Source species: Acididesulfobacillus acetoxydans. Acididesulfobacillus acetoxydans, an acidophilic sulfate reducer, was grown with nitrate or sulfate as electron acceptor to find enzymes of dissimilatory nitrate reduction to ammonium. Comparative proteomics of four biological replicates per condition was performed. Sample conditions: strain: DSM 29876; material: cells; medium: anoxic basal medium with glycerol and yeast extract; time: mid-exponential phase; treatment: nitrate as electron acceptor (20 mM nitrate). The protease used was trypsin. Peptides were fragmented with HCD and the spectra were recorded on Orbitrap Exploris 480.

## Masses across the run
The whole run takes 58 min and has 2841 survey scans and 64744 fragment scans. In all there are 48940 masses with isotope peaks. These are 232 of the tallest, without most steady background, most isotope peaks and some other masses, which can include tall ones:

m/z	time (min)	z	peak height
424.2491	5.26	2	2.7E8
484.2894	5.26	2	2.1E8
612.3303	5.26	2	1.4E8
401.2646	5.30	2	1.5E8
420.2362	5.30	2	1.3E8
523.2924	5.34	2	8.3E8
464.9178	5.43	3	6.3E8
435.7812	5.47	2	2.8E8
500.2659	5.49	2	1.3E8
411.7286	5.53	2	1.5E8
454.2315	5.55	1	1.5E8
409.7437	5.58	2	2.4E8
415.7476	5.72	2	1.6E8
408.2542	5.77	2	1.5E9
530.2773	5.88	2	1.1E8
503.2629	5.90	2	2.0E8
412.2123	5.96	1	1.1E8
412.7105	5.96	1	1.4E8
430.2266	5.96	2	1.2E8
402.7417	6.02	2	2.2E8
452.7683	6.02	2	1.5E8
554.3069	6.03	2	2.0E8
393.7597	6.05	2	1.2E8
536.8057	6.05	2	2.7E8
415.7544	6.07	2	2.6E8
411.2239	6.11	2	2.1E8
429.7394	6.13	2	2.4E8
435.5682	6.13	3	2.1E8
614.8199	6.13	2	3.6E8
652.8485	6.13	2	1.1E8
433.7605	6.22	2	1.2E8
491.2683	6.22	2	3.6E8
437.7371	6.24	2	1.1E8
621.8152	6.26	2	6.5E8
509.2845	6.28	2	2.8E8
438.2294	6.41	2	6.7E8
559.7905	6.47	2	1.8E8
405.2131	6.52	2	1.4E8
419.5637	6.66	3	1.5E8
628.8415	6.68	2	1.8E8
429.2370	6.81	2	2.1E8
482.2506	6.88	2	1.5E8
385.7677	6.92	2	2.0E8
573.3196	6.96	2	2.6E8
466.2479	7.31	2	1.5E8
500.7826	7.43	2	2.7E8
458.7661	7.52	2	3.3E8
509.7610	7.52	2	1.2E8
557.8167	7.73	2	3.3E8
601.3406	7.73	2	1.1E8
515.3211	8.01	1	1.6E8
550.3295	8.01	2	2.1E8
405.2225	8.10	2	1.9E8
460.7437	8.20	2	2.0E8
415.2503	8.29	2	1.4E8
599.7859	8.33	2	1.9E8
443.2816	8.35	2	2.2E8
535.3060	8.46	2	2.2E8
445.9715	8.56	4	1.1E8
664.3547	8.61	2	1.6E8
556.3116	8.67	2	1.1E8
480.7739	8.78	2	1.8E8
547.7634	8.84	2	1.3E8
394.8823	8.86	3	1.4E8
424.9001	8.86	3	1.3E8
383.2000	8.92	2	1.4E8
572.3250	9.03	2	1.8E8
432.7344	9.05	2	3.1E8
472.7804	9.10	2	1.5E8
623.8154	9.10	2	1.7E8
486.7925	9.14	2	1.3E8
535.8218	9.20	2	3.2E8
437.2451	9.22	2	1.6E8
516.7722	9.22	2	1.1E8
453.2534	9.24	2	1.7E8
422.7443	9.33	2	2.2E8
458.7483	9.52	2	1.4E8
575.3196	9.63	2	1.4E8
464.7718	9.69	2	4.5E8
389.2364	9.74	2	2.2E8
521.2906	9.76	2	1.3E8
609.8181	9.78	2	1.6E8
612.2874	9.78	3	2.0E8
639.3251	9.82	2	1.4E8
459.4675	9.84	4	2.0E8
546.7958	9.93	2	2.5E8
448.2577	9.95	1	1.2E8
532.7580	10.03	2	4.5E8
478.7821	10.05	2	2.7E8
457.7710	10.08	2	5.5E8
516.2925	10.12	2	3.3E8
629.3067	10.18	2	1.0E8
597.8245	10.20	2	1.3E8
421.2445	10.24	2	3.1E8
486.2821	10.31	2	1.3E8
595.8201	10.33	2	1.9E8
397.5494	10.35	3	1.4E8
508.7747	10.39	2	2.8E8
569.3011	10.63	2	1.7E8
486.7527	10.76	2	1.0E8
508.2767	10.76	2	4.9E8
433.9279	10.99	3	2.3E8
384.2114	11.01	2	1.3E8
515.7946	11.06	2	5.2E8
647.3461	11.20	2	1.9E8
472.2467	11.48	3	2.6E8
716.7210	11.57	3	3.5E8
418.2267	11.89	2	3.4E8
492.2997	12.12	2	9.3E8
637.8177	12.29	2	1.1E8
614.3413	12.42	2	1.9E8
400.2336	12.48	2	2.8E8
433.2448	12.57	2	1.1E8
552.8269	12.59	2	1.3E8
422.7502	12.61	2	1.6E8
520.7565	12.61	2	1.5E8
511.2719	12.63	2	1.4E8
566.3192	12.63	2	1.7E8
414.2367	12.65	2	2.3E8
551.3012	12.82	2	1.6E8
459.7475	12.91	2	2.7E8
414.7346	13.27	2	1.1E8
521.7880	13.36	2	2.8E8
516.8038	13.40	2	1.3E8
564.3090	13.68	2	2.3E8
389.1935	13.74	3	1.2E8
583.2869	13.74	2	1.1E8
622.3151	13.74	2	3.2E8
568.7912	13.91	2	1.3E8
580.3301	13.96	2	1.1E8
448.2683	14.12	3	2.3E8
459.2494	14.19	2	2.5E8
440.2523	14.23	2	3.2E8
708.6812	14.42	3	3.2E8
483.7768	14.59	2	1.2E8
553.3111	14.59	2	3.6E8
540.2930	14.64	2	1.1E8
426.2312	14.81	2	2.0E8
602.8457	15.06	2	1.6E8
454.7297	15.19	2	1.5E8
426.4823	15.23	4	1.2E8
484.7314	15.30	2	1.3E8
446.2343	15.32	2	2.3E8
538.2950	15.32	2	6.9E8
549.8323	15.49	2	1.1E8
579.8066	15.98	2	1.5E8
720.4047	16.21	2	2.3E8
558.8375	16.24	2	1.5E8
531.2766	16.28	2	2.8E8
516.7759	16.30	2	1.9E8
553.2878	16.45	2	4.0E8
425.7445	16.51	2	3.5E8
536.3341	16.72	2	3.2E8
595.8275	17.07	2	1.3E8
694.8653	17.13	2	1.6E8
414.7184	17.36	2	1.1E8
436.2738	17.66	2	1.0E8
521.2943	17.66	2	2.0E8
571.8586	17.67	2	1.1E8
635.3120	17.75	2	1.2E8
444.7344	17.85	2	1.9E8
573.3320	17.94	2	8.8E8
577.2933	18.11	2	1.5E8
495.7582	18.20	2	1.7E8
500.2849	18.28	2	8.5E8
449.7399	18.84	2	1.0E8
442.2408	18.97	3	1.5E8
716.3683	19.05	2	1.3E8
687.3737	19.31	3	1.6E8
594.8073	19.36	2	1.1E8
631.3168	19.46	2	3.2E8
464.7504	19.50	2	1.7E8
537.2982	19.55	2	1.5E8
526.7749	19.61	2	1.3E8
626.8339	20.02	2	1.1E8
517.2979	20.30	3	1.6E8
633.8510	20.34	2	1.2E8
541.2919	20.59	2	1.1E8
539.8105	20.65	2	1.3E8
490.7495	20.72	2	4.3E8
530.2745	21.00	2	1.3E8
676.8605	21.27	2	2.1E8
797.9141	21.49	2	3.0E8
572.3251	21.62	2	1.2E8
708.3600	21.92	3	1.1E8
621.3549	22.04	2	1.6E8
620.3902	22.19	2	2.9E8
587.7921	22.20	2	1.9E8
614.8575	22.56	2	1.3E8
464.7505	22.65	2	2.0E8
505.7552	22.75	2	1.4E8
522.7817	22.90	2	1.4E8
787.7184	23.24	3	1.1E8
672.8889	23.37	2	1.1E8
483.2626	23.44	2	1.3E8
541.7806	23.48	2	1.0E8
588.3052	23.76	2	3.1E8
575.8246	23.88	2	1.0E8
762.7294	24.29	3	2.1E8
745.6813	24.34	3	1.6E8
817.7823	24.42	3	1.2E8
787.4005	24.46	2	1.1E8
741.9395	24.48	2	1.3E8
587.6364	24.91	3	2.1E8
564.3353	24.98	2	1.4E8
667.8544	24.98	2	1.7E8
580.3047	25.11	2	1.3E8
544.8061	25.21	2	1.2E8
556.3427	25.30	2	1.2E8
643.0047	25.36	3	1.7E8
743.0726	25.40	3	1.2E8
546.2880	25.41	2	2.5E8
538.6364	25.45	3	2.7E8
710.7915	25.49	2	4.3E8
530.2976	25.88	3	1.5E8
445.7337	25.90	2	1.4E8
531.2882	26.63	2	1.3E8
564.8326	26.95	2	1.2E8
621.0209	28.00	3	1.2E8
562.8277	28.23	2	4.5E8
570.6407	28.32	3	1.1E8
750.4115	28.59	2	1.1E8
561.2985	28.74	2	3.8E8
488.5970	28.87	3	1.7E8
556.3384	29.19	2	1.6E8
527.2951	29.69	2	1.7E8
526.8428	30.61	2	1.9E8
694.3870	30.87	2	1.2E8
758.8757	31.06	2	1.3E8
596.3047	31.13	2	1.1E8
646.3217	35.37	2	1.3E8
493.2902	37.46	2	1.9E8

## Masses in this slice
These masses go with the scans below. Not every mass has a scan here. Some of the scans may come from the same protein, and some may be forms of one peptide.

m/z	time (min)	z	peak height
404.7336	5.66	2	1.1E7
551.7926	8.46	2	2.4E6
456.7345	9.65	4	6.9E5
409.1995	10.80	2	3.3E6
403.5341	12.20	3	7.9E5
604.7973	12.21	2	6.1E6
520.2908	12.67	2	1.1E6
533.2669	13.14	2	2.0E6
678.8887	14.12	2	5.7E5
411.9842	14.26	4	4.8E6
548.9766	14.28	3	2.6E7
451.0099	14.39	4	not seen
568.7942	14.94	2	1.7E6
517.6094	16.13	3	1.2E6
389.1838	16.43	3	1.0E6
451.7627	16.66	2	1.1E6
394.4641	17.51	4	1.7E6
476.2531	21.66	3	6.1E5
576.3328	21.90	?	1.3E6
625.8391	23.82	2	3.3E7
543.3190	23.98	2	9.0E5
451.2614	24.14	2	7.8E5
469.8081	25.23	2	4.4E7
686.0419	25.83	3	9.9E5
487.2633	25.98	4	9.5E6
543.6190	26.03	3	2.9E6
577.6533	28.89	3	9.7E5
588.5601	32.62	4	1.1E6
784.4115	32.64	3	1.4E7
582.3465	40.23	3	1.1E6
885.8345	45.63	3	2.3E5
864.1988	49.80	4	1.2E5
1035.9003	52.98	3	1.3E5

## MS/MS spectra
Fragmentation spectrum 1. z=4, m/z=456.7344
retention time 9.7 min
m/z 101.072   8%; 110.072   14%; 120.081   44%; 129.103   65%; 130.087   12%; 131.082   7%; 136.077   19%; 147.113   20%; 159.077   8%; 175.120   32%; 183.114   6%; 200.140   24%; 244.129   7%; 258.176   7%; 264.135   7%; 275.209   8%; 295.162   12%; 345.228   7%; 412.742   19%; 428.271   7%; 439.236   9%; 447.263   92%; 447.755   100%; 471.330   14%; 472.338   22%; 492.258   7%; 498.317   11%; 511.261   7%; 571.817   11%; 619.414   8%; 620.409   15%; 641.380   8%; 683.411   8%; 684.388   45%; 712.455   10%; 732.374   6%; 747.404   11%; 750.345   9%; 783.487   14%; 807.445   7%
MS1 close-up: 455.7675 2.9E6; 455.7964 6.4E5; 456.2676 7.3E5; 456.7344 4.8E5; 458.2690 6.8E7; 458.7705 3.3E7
ID: TGTTTIIDHHASPM[Oxidation]AVR
Conf.: 0.90
Peak labels:
110.072 imm. H
131.082 a2
159.077 b2
175.120 y1
295.162 y5(2+)
345.228 y3
492.258 y4
511.261 y9(2+)
732.374 y13(2+)

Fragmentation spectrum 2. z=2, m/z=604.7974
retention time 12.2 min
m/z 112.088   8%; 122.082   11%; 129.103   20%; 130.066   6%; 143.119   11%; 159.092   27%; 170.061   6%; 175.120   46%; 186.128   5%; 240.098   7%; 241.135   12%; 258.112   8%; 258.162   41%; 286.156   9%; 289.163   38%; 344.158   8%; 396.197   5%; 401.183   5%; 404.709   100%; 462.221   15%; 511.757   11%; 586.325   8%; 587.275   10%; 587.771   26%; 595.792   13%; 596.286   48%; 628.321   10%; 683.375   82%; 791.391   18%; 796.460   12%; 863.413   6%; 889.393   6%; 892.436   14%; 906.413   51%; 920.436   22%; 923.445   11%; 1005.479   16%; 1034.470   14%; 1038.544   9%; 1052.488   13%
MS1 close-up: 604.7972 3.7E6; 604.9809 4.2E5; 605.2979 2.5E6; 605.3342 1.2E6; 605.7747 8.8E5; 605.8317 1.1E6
ID: WVDYARENR
Conf.: 0.99
Peak labels:
112.088 imm. R-NH3
159.092 imm. W
175.120 y1
258.162 a2
286.156 b2
289.163 y2
396.197 b6(2+)
401.183 b3
404.709 y6(2+)
462.221 y7(2+)
511.757 y8(2+)
595.792 precursor-H2O(2+)
596.286 precursor-NH3(2+)
628.321 y5-NH3
791.391 b6
892.436 a7
906.413 y7-NH3
920.436 b7
923.445 y7
1005.479 y8-NH3
1034.470 b8

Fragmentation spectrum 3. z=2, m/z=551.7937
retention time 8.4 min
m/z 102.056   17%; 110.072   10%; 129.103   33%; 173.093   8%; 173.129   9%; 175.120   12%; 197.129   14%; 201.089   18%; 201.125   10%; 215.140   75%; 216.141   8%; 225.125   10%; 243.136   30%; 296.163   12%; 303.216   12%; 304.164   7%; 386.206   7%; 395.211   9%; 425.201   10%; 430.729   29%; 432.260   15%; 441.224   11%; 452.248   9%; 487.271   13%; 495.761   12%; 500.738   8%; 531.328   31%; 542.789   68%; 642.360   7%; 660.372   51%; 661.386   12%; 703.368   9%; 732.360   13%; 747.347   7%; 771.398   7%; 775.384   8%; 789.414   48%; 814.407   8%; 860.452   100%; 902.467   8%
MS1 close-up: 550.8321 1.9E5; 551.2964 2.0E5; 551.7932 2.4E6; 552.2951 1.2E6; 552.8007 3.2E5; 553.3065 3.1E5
ID: ELAEEVERK
Conf.: 0.99
Peak labels:
102.056 a1
129.103 y1-H2O
173.093 int. AE-CO
201.089 int. AE
215.140 a2
225.125 b2-H2O
243.136 b2
296.163 b3-H2O
303.216 y2
386.206 y6-H2O(2+)
395.211 y6(2+)
425.201 b4-H2O
430.729 y7(2+)
432.260 y3
487.271 y8(2+)
531.328 y4
542.789 precursor-H2O(2+)
642.360 y5-H2O
660.372 y5
771.398 y6-H2O
789.414 y6
860.452 y7

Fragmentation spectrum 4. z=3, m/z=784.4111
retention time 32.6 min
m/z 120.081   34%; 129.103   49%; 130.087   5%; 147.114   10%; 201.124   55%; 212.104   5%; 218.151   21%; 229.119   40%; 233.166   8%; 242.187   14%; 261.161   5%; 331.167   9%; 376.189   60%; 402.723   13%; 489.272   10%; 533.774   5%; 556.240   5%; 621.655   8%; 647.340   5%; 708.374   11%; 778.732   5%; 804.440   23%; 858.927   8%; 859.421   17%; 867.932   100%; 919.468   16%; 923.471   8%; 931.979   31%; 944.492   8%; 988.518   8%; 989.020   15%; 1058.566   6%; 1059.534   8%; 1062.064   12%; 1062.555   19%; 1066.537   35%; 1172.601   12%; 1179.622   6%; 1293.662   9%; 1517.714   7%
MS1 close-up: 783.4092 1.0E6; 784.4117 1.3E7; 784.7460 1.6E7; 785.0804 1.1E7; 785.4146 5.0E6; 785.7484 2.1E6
ID: DIFLKPNTENIFDFRGPEAK
Conf.: 0.99
Peak labels:
120.081 imm. F
129.103 y1-H2O
130.087 y1-NH3
147.114 y1
201.124 a2
212.104 int. PN
218.151 y2
229.119 b2
233.166 int. IF-CO
242.187 int. LK
261.161 int. IF
376.189 b3
402.723 y7(2+)
489.272 b4
533.774 y9(2+)
556.240 int. PNTEN
647.340 y11(2+)
708.374 b12-NH3(2+)
778.732 precursor-NH3(3+)
804.440 y7
858.927 y15-H2O(2+)
859.421 y15-NH3(2+)
867.932 y15(2+)
919.468 y8
923.471 y16-NH3(2+)
931.979 y16(2+)
988.518 y17(2+)
989.020 y17(2+) isotope
1058.566 b9
1062.064 y18(2+)
1066.537 y9
1172.601 b10
1179.622 y10
1293.662 y11

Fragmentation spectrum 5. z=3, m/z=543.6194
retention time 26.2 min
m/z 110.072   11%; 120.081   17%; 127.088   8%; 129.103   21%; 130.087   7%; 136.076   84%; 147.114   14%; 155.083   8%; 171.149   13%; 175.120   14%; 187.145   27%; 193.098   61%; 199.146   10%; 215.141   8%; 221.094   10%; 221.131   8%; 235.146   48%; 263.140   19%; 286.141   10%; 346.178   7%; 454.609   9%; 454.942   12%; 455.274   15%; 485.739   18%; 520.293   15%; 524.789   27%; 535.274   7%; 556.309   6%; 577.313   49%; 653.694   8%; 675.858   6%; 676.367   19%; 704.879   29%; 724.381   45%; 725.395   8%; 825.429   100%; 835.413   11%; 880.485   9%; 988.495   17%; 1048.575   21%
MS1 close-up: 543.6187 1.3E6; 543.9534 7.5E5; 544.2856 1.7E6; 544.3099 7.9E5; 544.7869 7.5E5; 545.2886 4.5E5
ID: GYGPEQGYKFLIEK
Conf.: 0.60
Peak labels:
120.081 imm. F
129.103 y1-H2O
130.087 y1-NH3
136.076 imm. Y
147.114 y1
193.098 a2
221.094 b2
676.367 y11(2+)
704.879 y12(2+)
Looks chimeric with: VYTFGPTFR, 2+, precursor 544.29. Ions: y1 175.120, b2 263.140, y5 577.313, y6 724.381, y7 825.429, y8 988.495

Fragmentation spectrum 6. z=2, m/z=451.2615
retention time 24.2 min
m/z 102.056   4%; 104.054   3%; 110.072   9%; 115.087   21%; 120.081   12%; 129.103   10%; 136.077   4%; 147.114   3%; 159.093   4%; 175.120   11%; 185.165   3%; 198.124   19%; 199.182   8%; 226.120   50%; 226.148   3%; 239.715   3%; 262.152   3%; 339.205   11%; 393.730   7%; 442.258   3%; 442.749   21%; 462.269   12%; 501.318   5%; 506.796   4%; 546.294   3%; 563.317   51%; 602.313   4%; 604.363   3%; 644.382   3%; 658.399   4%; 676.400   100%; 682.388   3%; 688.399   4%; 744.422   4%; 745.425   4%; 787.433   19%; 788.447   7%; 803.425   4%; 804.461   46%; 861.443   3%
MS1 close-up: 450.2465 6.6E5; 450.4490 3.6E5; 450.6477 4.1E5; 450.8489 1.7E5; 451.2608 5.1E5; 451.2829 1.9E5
ID: PQLTSLSR
Conf.: 0.99
Peak labels:
175.120 y1
198.124 a2
226.120 b2
262.152 y2
339.205 b3
393.730 y7-H2O(2+)
442.258 precursor-H2O(2+)
442.749 precursor-NH3(2+)
462.269 y4
546.294 y5-NH3
563.317 y5
676.400 y6
787.433 y7-NH3
804.461 y7

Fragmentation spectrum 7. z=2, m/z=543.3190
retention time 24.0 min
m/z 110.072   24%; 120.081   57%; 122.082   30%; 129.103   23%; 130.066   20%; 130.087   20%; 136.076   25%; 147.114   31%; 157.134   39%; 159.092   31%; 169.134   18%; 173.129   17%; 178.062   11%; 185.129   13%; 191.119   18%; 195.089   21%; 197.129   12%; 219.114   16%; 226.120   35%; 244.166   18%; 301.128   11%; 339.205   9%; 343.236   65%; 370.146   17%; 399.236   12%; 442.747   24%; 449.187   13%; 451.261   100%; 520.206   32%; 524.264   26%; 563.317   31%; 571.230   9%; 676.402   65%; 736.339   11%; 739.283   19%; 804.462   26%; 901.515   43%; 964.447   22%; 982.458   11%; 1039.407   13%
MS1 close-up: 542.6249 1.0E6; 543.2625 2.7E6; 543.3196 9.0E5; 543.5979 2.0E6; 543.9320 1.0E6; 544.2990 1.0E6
Against scan 6, the neutral mass is about 184.11 Da heavier. The peaks in common include that scan's y5, y6 and y7.
ID: ALPQLTSLSR
Conf.: 0.90
Peak labels:
157.134 a2
185.129 b2
339.205 int. LPQ
442.747 y8-NH3(2+)
451.261 y8(2+)
563.317 y5
676.402 y6
804.462 y7
901.515 y8

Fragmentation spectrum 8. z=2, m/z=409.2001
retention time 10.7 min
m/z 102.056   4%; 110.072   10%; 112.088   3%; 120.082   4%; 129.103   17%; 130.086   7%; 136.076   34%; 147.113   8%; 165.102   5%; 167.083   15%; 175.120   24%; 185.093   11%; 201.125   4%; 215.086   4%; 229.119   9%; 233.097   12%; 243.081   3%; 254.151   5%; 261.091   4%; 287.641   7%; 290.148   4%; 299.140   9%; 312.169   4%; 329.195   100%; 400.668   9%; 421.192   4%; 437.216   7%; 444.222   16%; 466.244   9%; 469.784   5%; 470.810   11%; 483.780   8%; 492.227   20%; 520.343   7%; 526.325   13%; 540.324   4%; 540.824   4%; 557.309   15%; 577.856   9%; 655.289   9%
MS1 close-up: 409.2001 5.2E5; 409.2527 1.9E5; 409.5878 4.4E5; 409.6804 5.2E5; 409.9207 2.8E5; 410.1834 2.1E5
ID: EMLDPGR
Conf.: 0.98
Peak labels:
102.056 a1
112.088 imm. R-NH3
175.120 y1
233.097 a2
243.081 b2-H2O
261.091 b2
312.169 y3-NH3
329.195 y3
444.222 y4
557.309 y5

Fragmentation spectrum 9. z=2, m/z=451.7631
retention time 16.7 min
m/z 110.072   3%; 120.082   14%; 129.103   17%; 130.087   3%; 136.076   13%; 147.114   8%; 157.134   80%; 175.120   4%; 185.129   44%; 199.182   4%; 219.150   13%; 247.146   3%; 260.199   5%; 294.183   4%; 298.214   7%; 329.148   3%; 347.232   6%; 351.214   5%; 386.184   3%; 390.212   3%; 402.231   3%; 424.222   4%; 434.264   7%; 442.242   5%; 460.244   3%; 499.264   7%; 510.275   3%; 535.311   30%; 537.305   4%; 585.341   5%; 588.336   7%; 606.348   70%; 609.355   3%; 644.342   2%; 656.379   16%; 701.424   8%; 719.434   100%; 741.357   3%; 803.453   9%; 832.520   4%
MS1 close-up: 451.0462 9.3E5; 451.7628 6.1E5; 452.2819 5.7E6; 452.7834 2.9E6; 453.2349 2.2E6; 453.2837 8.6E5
ID: VFAYKFK
Conf.: 0.99
Peak labels:
120.082 imm. F
129.103 y1-H2O
130.087 y1-NH3
136.076 imm. Y
147.114 y1
219.150 a2
247.146 b2
294.183 y2
402.231 y6(2+)
585.341 y4
609.355 b5
656.379 y5
803.453 y6
Looks chimeric with: ALLATSSLK, 2+, precursor 452.28. Ions: b2 185.129, y2 260.199, b3 298.214, y3 347.232, y4 434.264, y5 535.311, y6 606.348, y7 719.434, y8 832.520

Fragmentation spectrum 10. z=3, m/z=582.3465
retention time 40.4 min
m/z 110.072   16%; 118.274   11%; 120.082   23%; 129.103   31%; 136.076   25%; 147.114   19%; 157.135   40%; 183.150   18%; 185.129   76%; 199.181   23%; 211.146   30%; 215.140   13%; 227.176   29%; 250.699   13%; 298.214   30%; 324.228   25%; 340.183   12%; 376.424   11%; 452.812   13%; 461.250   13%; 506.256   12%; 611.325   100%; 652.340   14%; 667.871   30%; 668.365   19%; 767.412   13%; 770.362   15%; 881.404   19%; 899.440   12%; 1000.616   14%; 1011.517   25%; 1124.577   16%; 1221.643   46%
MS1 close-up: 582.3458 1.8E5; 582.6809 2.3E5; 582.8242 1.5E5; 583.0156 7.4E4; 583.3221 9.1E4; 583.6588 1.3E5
ID: LALLLPLLQGHDWQK
Conf.: 0.99
Peak labels:
110.072 imm. H
129.103 y1-H2O
147.114 y1
157.135 a2
183.150 int. LP-CO
185.129 b2
199.181 int. LL-CO
211.146 int. LP
227.176 int. LL
298.214 b3
324.228 int. LLP
461.250 y3
506.256 y8(2+)
611.325 y10(2+)
667.871 y11(2+)
770.362 y6
1221.643 y10

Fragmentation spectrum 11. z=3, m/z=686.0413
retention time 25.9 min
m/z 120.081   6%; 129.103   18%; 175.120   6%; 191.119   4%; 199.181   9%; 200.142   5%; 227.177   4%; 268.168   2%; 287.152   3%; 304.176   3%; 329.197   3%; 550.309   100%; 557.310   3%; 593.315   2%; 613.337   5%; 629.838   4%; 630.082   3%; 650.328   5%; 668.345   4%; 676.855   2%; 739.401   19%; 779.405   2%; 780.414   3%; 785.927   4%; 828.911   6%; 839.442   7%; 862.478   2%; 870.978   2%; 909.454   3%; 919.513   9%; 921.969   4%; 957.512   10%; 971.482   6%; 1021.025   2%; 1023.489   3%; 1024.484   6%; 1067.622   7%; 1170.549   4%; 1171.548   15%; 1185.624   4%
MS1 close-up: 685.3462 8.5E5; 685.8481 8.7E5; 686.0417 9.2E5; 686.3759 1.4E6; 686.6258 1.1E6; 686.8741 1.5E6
ID: FAPGILKDDPRVEQAMLR
Conf.: 0.90
Peak labels:
120.081 imm. F
175.120 y1
191.119 a2
199.181 int. IL-CO
227.177 int. IL
268.168 int. PGI
550.309 y9(2+)
613.337 y16(3+)
785.927 y13(2+)
870.978 y15(2+)
919.513 y16(2+)
957.512 b9

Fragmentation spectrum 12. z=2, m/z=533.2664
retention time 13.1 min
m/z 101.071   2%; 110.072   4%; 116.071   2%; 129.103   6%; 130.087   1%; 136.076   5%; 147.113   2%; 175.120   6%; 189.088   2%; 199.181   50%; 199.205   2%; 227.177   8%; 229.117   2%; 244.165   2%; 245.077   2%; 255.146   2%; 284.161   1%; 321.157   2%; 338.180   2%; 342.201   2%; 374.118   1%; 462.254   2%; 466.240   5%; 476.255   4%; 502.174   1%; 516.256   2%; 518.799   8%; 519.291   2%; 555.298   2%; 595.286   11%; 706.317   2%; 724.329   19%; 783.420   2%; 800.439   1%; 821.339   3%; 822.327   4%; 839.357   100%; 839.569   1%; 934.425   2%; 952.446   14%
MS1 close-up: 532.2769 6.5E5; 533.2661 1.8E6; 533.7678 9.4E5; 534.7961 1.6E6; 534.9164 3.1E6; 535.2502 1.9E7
ID: LIDEEQYR
Conf.: 0.99
Peak labels:
101.071 imm. Q
136.076 imm. Y
175.120 y1
199.181 a2
227.177 b2
245.077 int. DE
321.157 y2-NH3
338.180 y2
342.201 b3
374.118 int. DEE
466.240 y3
595.286 y4
706.317 y5-H2O
724.329 y5
821.339 y6-H2O
822.327 y6-NH3
839.357 y6
934.425 y7-H2O
952.446 y7

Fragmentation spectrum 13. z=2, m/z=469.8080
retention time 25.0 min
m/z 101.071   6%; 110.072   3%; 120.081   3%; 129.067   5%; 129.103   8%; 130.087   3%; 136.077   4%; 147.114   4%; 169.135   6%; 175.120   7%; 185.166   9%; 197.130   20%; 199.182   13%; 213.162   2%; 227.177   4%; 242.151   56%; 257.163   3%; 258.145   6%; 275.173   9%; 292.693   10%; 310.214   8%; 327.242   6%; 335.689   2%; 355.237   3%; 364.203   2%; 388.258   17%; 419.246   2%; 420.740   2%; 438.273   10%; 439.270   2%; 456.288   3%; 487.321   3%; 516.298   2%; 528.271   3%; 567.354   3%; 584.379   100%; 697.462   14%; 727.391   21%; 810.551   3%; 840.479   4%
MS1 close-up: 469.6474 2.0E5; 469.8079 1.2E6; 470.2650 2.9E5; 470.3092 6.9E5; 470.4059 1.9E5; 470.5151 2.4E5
ID: GALIPVLQK
Conf.: 0.99
Peak labels:
101.071 a2
129.067 b2
129.103 y1-H2O
130.087 y1-NH3
147.114 y1
169.135 int. PV-CO
185.166 int. VL-CO
197.130 int. PV
199.182 int. LI-CO
213.162 int. VL
227.177 int. LI
242.151 b3
257.163 y2-H2O
258.145 y2-NH3
275.173 y2
292.693 y5(2+)
310.214 int. IPV
327.242 a4
355.237 b4
388.258 y3
438.273 int. PVLQ
487.321 y4
567.354 y5-NH3
584.379 y5
697.462 y6
810.551 y7

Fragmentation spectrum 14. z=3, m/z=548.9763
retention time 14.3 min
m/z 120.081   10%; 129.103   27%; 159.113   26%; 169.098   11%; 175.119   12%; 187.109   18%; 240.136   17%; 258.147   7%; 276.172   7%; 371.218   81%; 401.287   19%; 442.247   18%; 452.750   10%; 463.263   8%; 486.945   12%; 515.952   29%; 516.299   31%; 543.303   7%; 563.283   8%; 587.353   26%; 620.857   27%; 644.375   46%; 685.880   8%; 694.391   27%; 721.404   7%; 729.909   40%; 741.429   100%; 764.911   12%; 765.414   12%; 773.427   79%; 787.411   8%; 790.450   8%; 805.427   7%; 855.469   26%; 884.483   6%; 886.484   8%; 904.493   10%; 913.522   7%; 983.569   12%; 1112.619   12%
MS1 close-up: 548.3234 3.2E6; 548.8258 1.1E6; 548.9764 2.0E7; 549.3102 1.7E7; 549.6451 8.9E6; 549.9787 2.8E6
ID: VSAFKEKNPGADIIR
Conf.: 0.99
Peak labels:
120.081 imm. F
159.113 a2
169.098 b2-H2O
175.119 y1
187.109 b2
240.136 b3-H2O
258.147 b3
276.172 int. FK
371.218 y7(2+)
401.287 y3
452.750 b8(2+)
463.263 y12(3+)
486.945 y13(3+)
515.952 y14(3+)
543.303 precursor-NH3(3+)
587.353 y5
620.857 y11(2+)
644.375 y6
685.880 y12-NH3(2+)
694.391 y12(2+)
729.909 y13(2+)
741.429 y7
764.911 y14-NH3(2+)
765.414 y14-NH3(2+) isotope
773.427 y14(2+)
790.450 b7
855.469 y8
886.484 b8-H2O
904.493 b8
983.569 y9
1112.619 y10

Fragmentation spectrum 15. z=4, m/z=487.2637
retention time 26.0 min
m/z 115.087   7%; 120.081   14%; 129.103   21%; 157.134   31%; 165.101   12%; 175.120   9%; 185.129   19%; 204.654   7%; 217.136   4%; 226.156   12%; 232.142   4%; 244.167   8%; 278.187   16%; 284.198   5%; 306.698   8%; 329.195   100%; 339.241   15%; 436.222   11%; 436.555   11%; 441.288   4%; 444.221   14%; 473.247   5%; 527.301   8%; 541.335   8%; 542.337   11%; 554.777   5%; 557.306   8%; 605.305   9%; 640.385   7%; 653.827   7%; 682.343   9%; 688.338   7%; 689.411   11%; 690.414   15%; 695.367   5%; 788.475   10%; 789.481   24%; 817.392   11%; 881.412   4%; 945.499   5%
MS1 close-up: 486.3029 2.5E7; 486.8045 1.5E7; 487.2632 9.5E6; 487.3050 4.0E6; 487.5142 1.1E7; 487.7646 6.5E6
Relative to scan 8, this peptide measures about 1128.64 Da heavier. Recurring here: scan 8's y1, y3, y4 and y5.
ID: PKIPFGPTYKEMLDPGR
Conf.: 0.99
Peak labels:
120.081 imm. F
165.101 y3(2+)
175.120 y1
226.156 b2
232.142 y2
329.195 y3
339.241 b3
436.222 y11(3+)
436.555 y11(3+) isotope
444.221 y4
473.247 y8(2+)
554.777 y9(2+)
557.306 y5
605.305 y10(2+)
640.385 b6
653.827 y11(2+)
682.343 y12(2+)
695.367 b12(2+)
817.392 y7

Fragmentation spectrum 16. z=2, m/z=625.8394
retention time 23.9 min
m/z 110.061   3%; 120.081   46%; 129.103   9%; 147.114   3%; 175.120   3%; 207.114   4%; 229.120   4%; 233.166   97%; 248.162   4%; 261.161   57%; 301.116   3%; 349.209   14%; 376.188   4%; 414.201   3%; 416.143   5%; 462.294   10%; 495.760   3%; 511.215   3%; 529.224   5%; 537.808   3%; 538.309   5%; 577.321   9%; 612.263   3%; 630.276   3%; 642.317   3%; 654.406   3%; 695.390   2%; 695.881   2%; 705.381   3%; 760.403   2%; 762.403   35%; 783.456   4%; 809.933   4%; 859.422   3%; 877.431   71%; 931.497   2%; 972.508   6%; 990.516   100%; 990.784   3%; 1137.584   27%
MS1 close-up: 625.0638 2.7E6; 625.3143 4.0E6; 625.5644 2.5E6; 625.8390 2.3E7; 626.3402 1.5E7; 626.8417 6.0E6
ID: IFLDGQDITTK
Conf.: 0.99
Peak labels:
120.081 imm. F
129.103 y1-H2O
147.114 y1
229.120 int. LD
233.166 a2
248.162 y2
261.161 b2
301.116 int. DGQ
349.209 y3
376.188 int. FLD
414.201 int. LDGQ
416.143 int. DGQD
462.294 y4
495.760 y9(2+)
577.321 y5
705.381 y6
762.403 y7
859.422 y8-H2O
877.431 y8
972.508 y9-H2O
990.516 y9
1137.584 y10

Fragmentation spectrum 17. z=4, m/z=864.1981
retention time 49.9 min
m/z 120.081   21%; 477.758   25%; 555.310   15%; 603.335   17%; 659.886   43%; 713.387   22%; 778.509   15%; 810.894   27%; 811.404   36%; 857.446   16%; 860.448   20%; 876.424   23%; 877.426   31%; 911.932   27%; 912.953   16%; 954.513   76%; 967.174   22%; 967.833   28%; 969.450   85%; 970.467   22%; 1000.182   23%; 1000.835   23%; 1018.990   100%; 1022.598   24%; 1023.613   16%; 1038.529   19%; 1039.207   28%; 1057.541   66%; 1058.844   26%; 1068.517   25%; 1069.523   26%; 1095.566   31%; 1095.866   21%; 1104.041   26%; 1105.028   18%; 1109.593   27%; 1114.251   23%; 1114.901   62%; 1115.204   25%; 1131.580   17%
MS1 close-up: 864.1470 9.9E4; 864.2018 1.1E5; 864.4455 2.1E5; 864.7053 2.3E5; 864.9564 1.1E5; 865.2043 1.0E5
ID: LGIGDVTRPLPQAVVDAMQEAVAEMGRPETFR
Conf.: 0.90
Peak labels:
120.081 imm. F
555.310 b6
659.886 b13(2+)
810.894 y14(2+)
811.404 y22(3+)
876.424 y15(2+)
911.932 y16(2+)
967.174 y26(3+)
969.450 y17(2+)
1000.182 y27(3+)
1018.990 y18(2+)
1022.598 b10
1038.529 y28(3+)
1057.541 y29(3+)
1068.517 y19(2+)
1104.041 y20(2+)
1114.251 y31(3+)

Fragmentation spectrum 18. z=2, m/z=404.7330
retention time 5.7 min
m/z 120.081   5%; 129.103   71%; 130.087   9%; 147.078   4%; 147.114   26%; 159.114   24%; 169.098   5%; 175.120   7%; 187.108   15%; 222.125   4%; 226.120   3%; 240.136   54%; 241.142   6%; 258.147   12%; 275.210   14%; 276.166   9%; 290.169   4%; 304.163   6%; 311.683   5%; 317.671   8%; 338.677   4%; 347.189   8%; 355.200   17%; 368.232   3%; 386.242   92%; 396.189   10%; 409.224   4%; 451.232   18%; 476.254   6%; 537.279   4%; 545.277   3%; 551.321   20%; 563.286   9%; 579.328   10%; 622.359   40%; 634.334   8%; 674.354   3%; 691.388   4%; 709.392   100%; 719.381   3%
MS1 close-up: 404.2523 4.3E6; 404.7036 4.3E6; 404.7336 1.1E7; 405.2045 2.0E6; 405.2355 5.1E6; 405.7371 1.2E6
Against scan 14, the neutral mass is about 836.46 Da lighter. The peaks in common include scan 14's b2 and b3. Moved by the same mass, divided by the ion's charge: that scan's y9 to 147.114 (y1 here), y12(2+) to 276.166 (y4(2+) here), y13(2+) to 311.683 (y5(2+) here), y14(2+) to 355.200 (y6(2+) here).
ID: VSAFKEK
Conf.: 0.55
Competing matches: VSAFEKK, probability 0.10
Peak labels under the best match:
120.081 imm. F
129.103 y1-H2O
130.087 y1-NH3
147.114 y1
159.114 a2
169.098 b2-H2O
187.108 b2
240.136 b3-H2O
258.147 b3
276.166 y4(2+)
311.683 y5(2+)
355.200 y6(2+)
386.242 y3-H2O
476.254 int. AFKE
551.321 y4
622.359 y5
691.388 y6-H2O
709.392 y6

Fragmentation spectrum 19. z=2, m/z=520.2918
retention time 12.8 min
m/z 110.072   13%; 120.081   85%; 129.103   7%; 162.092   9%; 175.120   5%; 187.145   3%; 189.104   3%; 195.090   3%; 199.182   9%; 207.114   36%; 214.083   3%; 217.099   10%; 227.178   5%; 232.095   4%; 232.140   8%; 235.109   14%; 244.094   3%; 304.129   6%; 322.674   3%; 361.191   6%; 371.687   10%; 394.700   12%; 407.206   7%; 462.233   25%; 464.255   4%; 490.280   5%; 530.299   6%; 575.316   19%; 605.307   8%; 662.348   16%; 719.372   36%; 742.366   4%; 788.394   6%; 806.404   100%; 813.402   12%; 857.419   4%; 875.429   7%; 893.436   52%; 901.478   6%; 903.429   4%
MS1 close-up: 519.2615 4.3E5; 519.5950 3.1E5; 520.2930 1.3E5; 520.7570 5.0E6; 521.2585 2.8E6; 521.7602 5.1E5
ID: IIAHDFAPR
Conf.: 0.99
Peak labels:
110.072 imm. H
120.081 imm. F
175.120 y1
199.182 a2
227.178 b2
371.687 y6(2+)
407.206 y7(2+)
490.280 y4
605.307 y5
742.366 y6
813.402 y7
Looks chimeric with: FSSGSLTEGR, 2+, precursor 520.76. Ions: y2 232.140, b2 235.109, y4 462.233, y5 575.316, y6 662.348, y7 719.372, y8 806.404, y9 893.436

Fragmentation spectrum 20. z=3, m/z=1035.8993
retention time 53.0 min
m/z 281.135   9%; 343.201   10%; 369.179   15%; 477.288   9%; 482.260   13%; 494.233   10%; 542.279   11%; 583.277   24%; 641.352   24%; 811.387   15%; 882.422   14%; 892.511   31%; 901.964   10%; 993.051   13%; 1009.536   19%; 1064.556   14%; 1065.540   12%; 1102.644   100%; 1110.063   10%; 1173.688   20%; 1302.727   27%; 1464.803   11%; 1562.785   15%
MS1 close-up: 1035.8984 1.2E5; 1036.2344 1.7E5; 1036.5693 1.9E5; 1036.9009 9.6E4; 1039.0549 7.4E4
ID: ELVDLAPGDVIPLDQEVEAPLPVFVGAFR
Conf.: 0.60
Peak labels:
369.179 int. PGDV
583.277 int. PLDQE
641.352 b6
892.511 y8
1009.536 b10
1102.644 y10
1173.688 y11
1302.727 y12

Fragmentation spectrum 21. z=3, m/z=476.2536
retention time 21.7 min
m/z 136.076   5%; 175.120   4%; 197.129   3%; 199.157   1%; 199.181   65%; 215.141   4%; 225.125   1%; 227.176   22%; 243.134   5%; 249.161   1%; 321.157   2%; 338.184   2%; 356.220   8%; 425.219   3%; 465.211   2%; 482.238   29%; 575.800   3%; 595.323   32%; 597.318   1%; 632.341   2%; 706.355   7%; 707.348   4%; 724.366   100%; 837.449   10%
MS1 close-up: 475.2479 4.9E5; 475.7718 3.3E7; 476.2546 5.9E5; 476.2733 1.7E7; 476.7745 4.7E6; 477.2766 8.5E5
ID: YLETEDFVVRR
Conf.: 0.90
Peak labels:
136.076 imm. Y
175.120 y1
249.161 a2
575.800 y9(2+)
632.341 y10(2+)
Looks chimeric with: LIEIGSYR, 2+, precursor 475.77. Ions: b2 227.176, y2 338.184, b3 356.220, y4 482.238, y5 595.323, y6 724.366, y7 837.449

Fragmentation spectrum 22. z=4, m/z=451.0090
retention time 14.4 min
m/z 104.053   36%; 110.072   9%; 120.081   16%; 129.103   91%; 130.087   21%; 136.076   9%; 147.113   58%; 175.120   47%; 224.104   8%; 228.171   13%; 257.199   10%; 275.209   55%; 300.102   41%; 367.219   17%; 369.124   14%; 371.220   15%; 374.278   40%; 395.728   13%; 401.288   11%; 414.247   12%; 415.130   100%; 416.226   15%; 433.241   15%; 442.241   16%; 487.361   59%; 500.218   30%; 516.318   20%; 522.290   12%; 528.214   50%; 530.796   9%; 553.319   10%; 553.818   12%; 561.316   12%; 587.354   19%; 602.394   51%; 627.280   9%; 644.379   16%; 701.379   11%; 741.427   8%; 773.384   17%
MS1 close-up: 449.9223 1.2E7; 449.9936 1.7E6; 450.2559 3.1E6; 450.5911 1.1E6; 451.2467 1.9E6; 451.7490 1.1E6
Against scan 14, the neutral mass is about 156.10 Da heavier. Recurring here: that scan's y1, y3, y5, y6, y7 and y7(2+). Shifted by that mass, divided by the ion's charge: scan 14's b3 to 414.247 (b4 here), b8(2+) to 530.796 (b9(2+) here).
ID: RVSAFKEKNPGADIIR
Conf.: 0.99
Peak labels:
120.081 b2-NH3(2+)
175.120 y1
371.220 y7(2+)
401.288 y3
414.247 b4
516.318 y4
522.290 b9-NH3(2+)
530.796 b9(2+)
561.316 b5
587.354 y5
644.379 y6
741.427 y7

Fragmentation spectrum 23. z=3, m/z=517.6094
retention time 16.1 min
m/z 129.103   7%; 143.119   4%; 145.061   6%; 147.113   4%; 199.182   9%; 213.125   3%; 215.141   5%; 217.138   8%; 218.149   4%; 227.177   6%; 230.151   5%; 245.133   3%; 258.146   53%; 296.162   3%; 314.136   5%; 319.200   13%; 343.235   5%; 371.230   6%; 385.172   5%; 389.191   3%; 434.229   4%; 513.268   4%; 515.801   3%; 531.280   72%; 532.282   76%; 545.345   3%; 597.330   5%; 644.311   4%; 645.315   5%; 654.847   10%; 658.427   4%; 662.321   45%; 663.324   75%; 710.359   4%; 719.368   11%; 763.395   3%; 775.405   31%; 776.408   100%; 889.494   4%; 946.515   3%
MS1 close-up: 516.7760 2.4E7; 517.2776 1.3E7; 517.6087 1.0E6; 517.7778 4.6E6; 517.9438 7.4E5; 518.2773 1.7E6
ID: IEDYDEKIEKLR
Conf.: 0.90
Peak labels:
215.141 a2
515.801 y8(2+)
545.345 y4
597.330 y9(2+)
654.847 y10(2+)
658.427 y5
710.359 y11-H2O(2+)
719.368 y11(2+)
Looks chimeric with: SGIIMPDTAK, 2+, precursor 516.78. Ions: b2 145.061, y1 147.113, y2 218.149, b3 258.146, y3 319.200, b4 371.230, y4 434.229, y5 531.280, y6 662.321, y7 775.405

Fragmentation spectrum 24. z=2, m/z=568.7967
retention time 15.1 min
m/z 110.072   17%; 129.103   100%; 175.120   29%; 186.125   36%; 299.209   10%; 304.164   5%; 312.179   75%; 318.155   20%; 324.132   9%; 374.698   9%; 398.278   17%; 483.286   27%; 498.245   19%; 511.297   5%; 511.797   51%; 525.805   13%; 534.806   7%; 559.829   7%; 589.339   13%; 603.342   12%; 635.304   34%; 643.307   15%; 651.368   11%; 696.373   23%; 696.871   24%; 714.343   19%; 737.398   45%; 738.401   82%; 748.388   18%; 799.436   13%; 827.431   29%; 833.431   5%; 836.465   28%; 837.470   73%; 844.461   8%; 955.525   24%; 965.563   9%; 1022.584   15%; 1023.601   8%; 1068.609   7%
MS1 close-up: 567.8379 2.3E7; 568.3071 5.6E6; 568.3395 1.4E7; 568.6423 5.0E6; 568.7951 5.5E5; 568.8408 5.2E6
ID: no confident match

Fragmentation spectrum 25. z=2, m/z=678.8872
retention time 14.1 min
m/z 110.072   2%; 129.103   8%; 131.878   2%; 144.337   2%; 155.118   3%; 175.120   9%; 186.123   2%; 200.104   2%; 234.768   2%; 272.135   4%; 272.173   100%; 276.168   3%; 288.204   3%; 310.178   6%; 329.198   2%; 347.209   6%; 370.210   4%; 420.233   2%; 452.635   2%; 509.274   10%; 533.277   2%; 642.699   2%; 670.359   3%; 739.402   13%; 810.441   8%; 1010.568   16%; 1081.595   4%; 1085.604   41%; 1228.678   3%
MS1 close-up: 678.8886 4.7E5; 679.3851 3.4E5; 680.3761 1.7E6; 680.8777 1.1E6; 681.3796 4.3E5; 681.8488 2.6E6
ID: KFAPGILKDDPR
Conf.: 0.90
Peak labels:
175.120 y1
272.173 y2
276.168 b2
329.198 b3-H2O
347.209 b3
420.233 y7-NH3(2+)
1010.568 y9
1081.595 y10
1085.604 b10
1228.678 y11

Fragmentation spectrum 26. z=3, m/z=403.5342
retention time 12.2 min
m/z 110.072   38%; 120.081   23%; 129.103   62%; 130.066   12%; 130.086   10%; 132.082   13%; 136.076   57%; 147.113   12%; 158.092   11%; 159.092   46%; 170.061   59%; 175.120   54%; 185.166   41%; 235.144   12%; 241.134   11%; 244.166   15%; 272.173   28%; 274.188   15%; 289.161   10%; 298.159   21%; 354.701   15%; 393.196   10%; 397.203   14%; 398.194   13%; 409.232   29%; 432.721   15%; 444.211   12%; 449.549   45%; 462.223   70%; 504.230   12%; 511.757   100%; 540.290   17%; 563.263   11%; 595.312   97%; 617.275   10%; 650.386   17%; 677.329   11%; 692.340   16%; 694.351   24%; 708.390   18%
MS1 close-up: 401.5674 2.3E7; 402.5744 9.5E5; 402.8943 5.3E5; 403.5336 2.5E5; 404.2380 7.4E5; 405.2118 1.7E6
The same neutral mass as scan 2, in a different charge state and at about the same time. Recurring here: scan 2's y1, y2, y7(2+) and y8(2+).
ID: WVDYARENR
Conf.: 0.95
Peak labels:
136.076 imm. Y
158.092 y1-NH3
159.092 imm. W
175.120 y1
289.161 y2
462.223 y7(2+)
511.757 y8(2+)
617.275 b5-H2O

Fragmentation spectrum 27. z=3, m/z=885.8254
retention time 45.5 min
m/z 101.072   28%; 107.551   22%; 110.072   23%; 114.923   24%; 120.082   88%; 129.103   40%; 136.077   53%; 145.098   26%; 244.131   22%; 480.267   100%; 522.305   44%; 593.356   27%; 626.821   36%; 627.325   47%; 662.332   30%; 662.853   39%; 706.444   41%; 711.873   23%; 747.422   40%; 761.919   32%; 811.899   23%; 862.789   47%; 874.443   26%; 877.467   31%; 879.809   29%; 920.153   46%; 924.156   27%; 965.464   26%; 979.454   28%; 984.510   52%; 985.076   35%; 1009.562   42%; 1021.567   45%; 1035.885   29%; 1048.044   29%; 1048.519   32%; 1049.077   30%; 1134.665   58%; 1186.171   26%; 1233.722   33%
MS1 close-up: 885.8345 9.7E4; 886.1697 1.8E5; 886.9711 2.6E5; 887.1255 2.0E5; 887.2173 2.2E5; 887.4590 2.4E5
ID: HSILAPGAYVGEGAVVLDSILLPHAR
Conf.: 0.90
Peak labels:
110.072 imm. H
136.077 imm. Y
480.267 y4
522.305 b5
593.356 y5
626.821 b13(2+)
627.325 b13(2+) isotope
662.332 b14(2+)
706.444 y6
711.873 b15(2+)
747.422 b8
879.809 precursor-H2O(3+)
1009.562 b10
1021.567 y9
1134.665 y10
1233.722 y11

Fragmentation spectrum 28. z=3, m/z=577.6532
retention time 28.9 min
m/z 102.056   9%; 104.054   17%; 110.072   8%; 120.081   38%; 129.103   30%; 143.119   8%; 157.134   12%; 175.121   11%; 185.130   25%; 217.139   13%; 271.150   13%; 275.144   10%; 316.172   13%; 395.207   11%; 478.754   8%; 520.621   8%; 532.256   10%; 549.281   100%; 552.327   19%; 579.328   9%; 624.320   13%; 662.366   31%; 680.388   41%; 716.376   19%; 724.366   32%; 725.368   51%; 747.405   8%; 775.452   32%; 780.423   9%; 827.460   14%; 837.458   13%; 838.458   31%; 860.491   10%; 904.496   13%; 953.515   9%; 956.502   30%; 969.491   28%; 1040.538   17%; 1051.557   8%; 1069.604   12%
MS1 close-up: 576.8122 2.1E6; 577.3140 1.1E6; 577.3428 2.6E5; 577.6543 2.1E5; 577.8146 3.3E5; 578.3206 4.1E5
ID: NRPLAQFELLPNYR
Conf.: 0.99
Peak labels:
102.056 imm. E
120.081 imm. F
157.134 int. LA-CO
175.121 y1
185.130 int. LA
271.150 b2
275.144 y4(2+)
478.754 b8(2+)
532.256 y4-NH3
549.281 y4
552.327 b5
662.366 y5
680.388 b6
775.452 y6
827.460 b7
904.496 y7
956.502 b8
1051.557 y8

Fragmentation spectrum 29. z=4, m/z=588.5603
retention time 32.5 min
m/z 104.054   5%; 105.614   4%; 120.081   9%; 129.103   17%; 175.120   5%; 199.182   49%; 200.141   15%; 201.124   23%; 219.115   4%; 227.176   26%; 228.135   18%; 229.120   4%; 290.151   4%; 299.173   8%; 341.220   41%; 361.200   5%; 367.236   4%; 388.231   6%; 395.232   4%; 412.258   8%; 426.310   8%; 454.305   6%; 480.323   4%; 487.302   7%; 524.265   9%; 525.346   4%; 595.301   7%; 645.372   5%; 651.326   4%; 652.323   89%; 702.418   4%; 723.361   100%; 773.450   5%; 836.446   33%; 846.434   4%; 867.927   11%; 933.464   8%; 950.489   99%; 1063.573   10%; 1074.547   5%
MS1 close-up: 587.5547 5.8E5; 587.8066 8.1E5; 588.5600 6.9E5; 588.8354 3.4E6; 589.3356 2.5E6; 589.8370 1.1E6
ID: DIFLKPNTENIFDFRGPEAK
Conf.: 0.60
Peak labels:
120.081 imm. F
129.103 y1-H2O
200.141 y2-H2O
201.124 a2
229.120 b2
867.927 y15(2+)
Looks chimeric with: LLNLAGAYWR, 2+, precursor 588.83. Ions: y1 175.120, b2 227.176, b3 341.220, y2 361.200, b4 454.305, y3 524.265, y4 595.301, y5 652.323, y6 723.361, y7 836.446, y8 950.489, y9 1063.573

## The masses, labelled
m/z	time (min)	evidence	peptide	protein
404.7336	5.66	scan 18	VSAFKEK (uncertain)	dapL, if the peptide is right
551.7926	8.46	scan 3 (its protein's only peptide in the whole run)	ELAEEVERK	purE (rests on one peptide)
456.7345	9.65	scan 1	TGTTTIIDHHASPM[Oxidation]AVR	Amidohydrolase family (A0A8S0VYG4)
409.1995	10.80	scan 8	EMLDPGR	Cysteine synthase (A0A8S0X182)
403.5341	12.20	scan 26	WVDYARENR	dapL
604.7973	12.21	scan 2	WVDYARENR	dapL
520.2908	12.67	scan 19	IIAHDFAPR	dapL
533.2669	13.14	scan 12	LIDEEQYR	Hut operon positive regulatory protein (A0A8S0WWE3)
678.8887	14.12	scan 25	KFAPGILKDDPR	Citramalate synthase (A0A8S0VVG6)
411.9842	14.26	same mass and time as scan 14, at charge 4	VSAFKEKNPGADIIR	dapL
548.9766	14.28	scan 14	VSAFKEKNPGADIIR	dapL
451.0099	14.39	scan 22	RVSAFKEKNPGADIIR	dapL
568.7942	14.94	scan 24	unlabelled	-
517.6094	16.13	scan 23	IEDYDEKIEKLR	Cysteine synthase (A0A8S0X182)
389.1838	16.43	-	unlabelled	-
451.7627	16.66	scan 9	VFAYKFK	glgC
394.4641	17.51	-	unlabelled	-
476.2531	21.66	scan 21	YLETEDFVVRR	Cysteine synthase (A0A8S0X182)
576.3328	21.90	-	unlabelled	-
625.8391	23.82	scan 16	IFLDGQDITTK	ABC transporter (A0A8S0X5K1)
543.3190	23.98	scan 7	ALPQLTSLSR	Citramalate synthase (A0A8S0VVG6)
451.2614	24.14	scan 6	PQLTSLSR	Citramalate synthase (A0A8S0VVG6)
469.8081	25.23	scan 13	GALIPVLQK	NADH-quinone oxidoreductase subunit E-like (A0A8S0WX46)
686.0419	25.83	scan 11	FAPGILKDDPRVEQAMLR	Citramalate synthase (A0A8S0VVG6)
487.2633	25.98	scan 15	PKIPFGPTYKEMLDPGR	Cysteine synthase (A0A8S0X182)
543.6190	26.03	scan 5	GYGPEQGYKFLIEK (uncertain)	dapL, if the peptide is right
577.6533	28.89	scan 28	NRPLAQFELLPNYR	Cysteine synthase (A0A8S0X182)
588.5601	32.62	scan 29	DIFLKPNTENIFDFRGPEAK (uncertain)	Cysteine synthase (A0A8S0X182), if the peptide is right
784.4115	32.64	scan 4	DIFLKPNTENIFDFRGPEAK	Cysteine synthase (A0A8S0X182)
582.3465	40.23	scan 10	LALLLPLLQGHDWQK	Hut operon positive regulatory protein (A0A8S0WWE3)
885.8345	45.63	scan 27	HSILAPGAYVGEGAVVLDSILLPHAR	glgC
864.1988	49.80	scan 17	LGIGDVTRPLPQAVVDAMQEAVAEMGRPETFR	dapL
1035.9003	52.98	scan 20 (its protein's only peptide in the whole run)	ELVDLAPGDVIPLDQEVEAPLPVFVGAFR (uncertain)	Flagellar motor switch protein FliM (A0A8S0X166), if the peptide is right (rests on one peptide)

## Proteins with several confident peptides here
- Scans 2, 14, 17, 19, 22 and 26: 5 peptides of LL-diaminopimelate aminotransferase (dapL, A0A8S0WVK0). These scans cover residues 23-70, 85-93 and 201-209 of its 410 residues. Scans 5 and 18 may belong here too.
- Scans 4, 8, 15, 21, 23 and 28: 6 peptides of Cysteine synthase (DEACI_0293, A0A8S0X182). These scans cover residues 2-18, 178-191, 369-379, 383-402 and 439-450 of its 450 residues. Scan 29 may belong here too.
- Scans 6, 7, 11 and 25: 4 peptides of Citramalate synthase (DEACI_0065, A0A8S0VVG6). These scans cover residues 326-335 and 406-424 of its 585 residues.
- Scans 9 and 27: 2 peptides of Glucose-1-phosphate adenylyltransferase (glgC, A0A8S0VY97). These scans cover residues 233-239 and 309-334 of its 396 residues.
- Scans 10 and 12: 2 peptides of Hut operon positive regulatory protein (DEACI_0873, A0A8S0WWE3). These scans cover residues 14-28 and 67-74 of its 153 residues.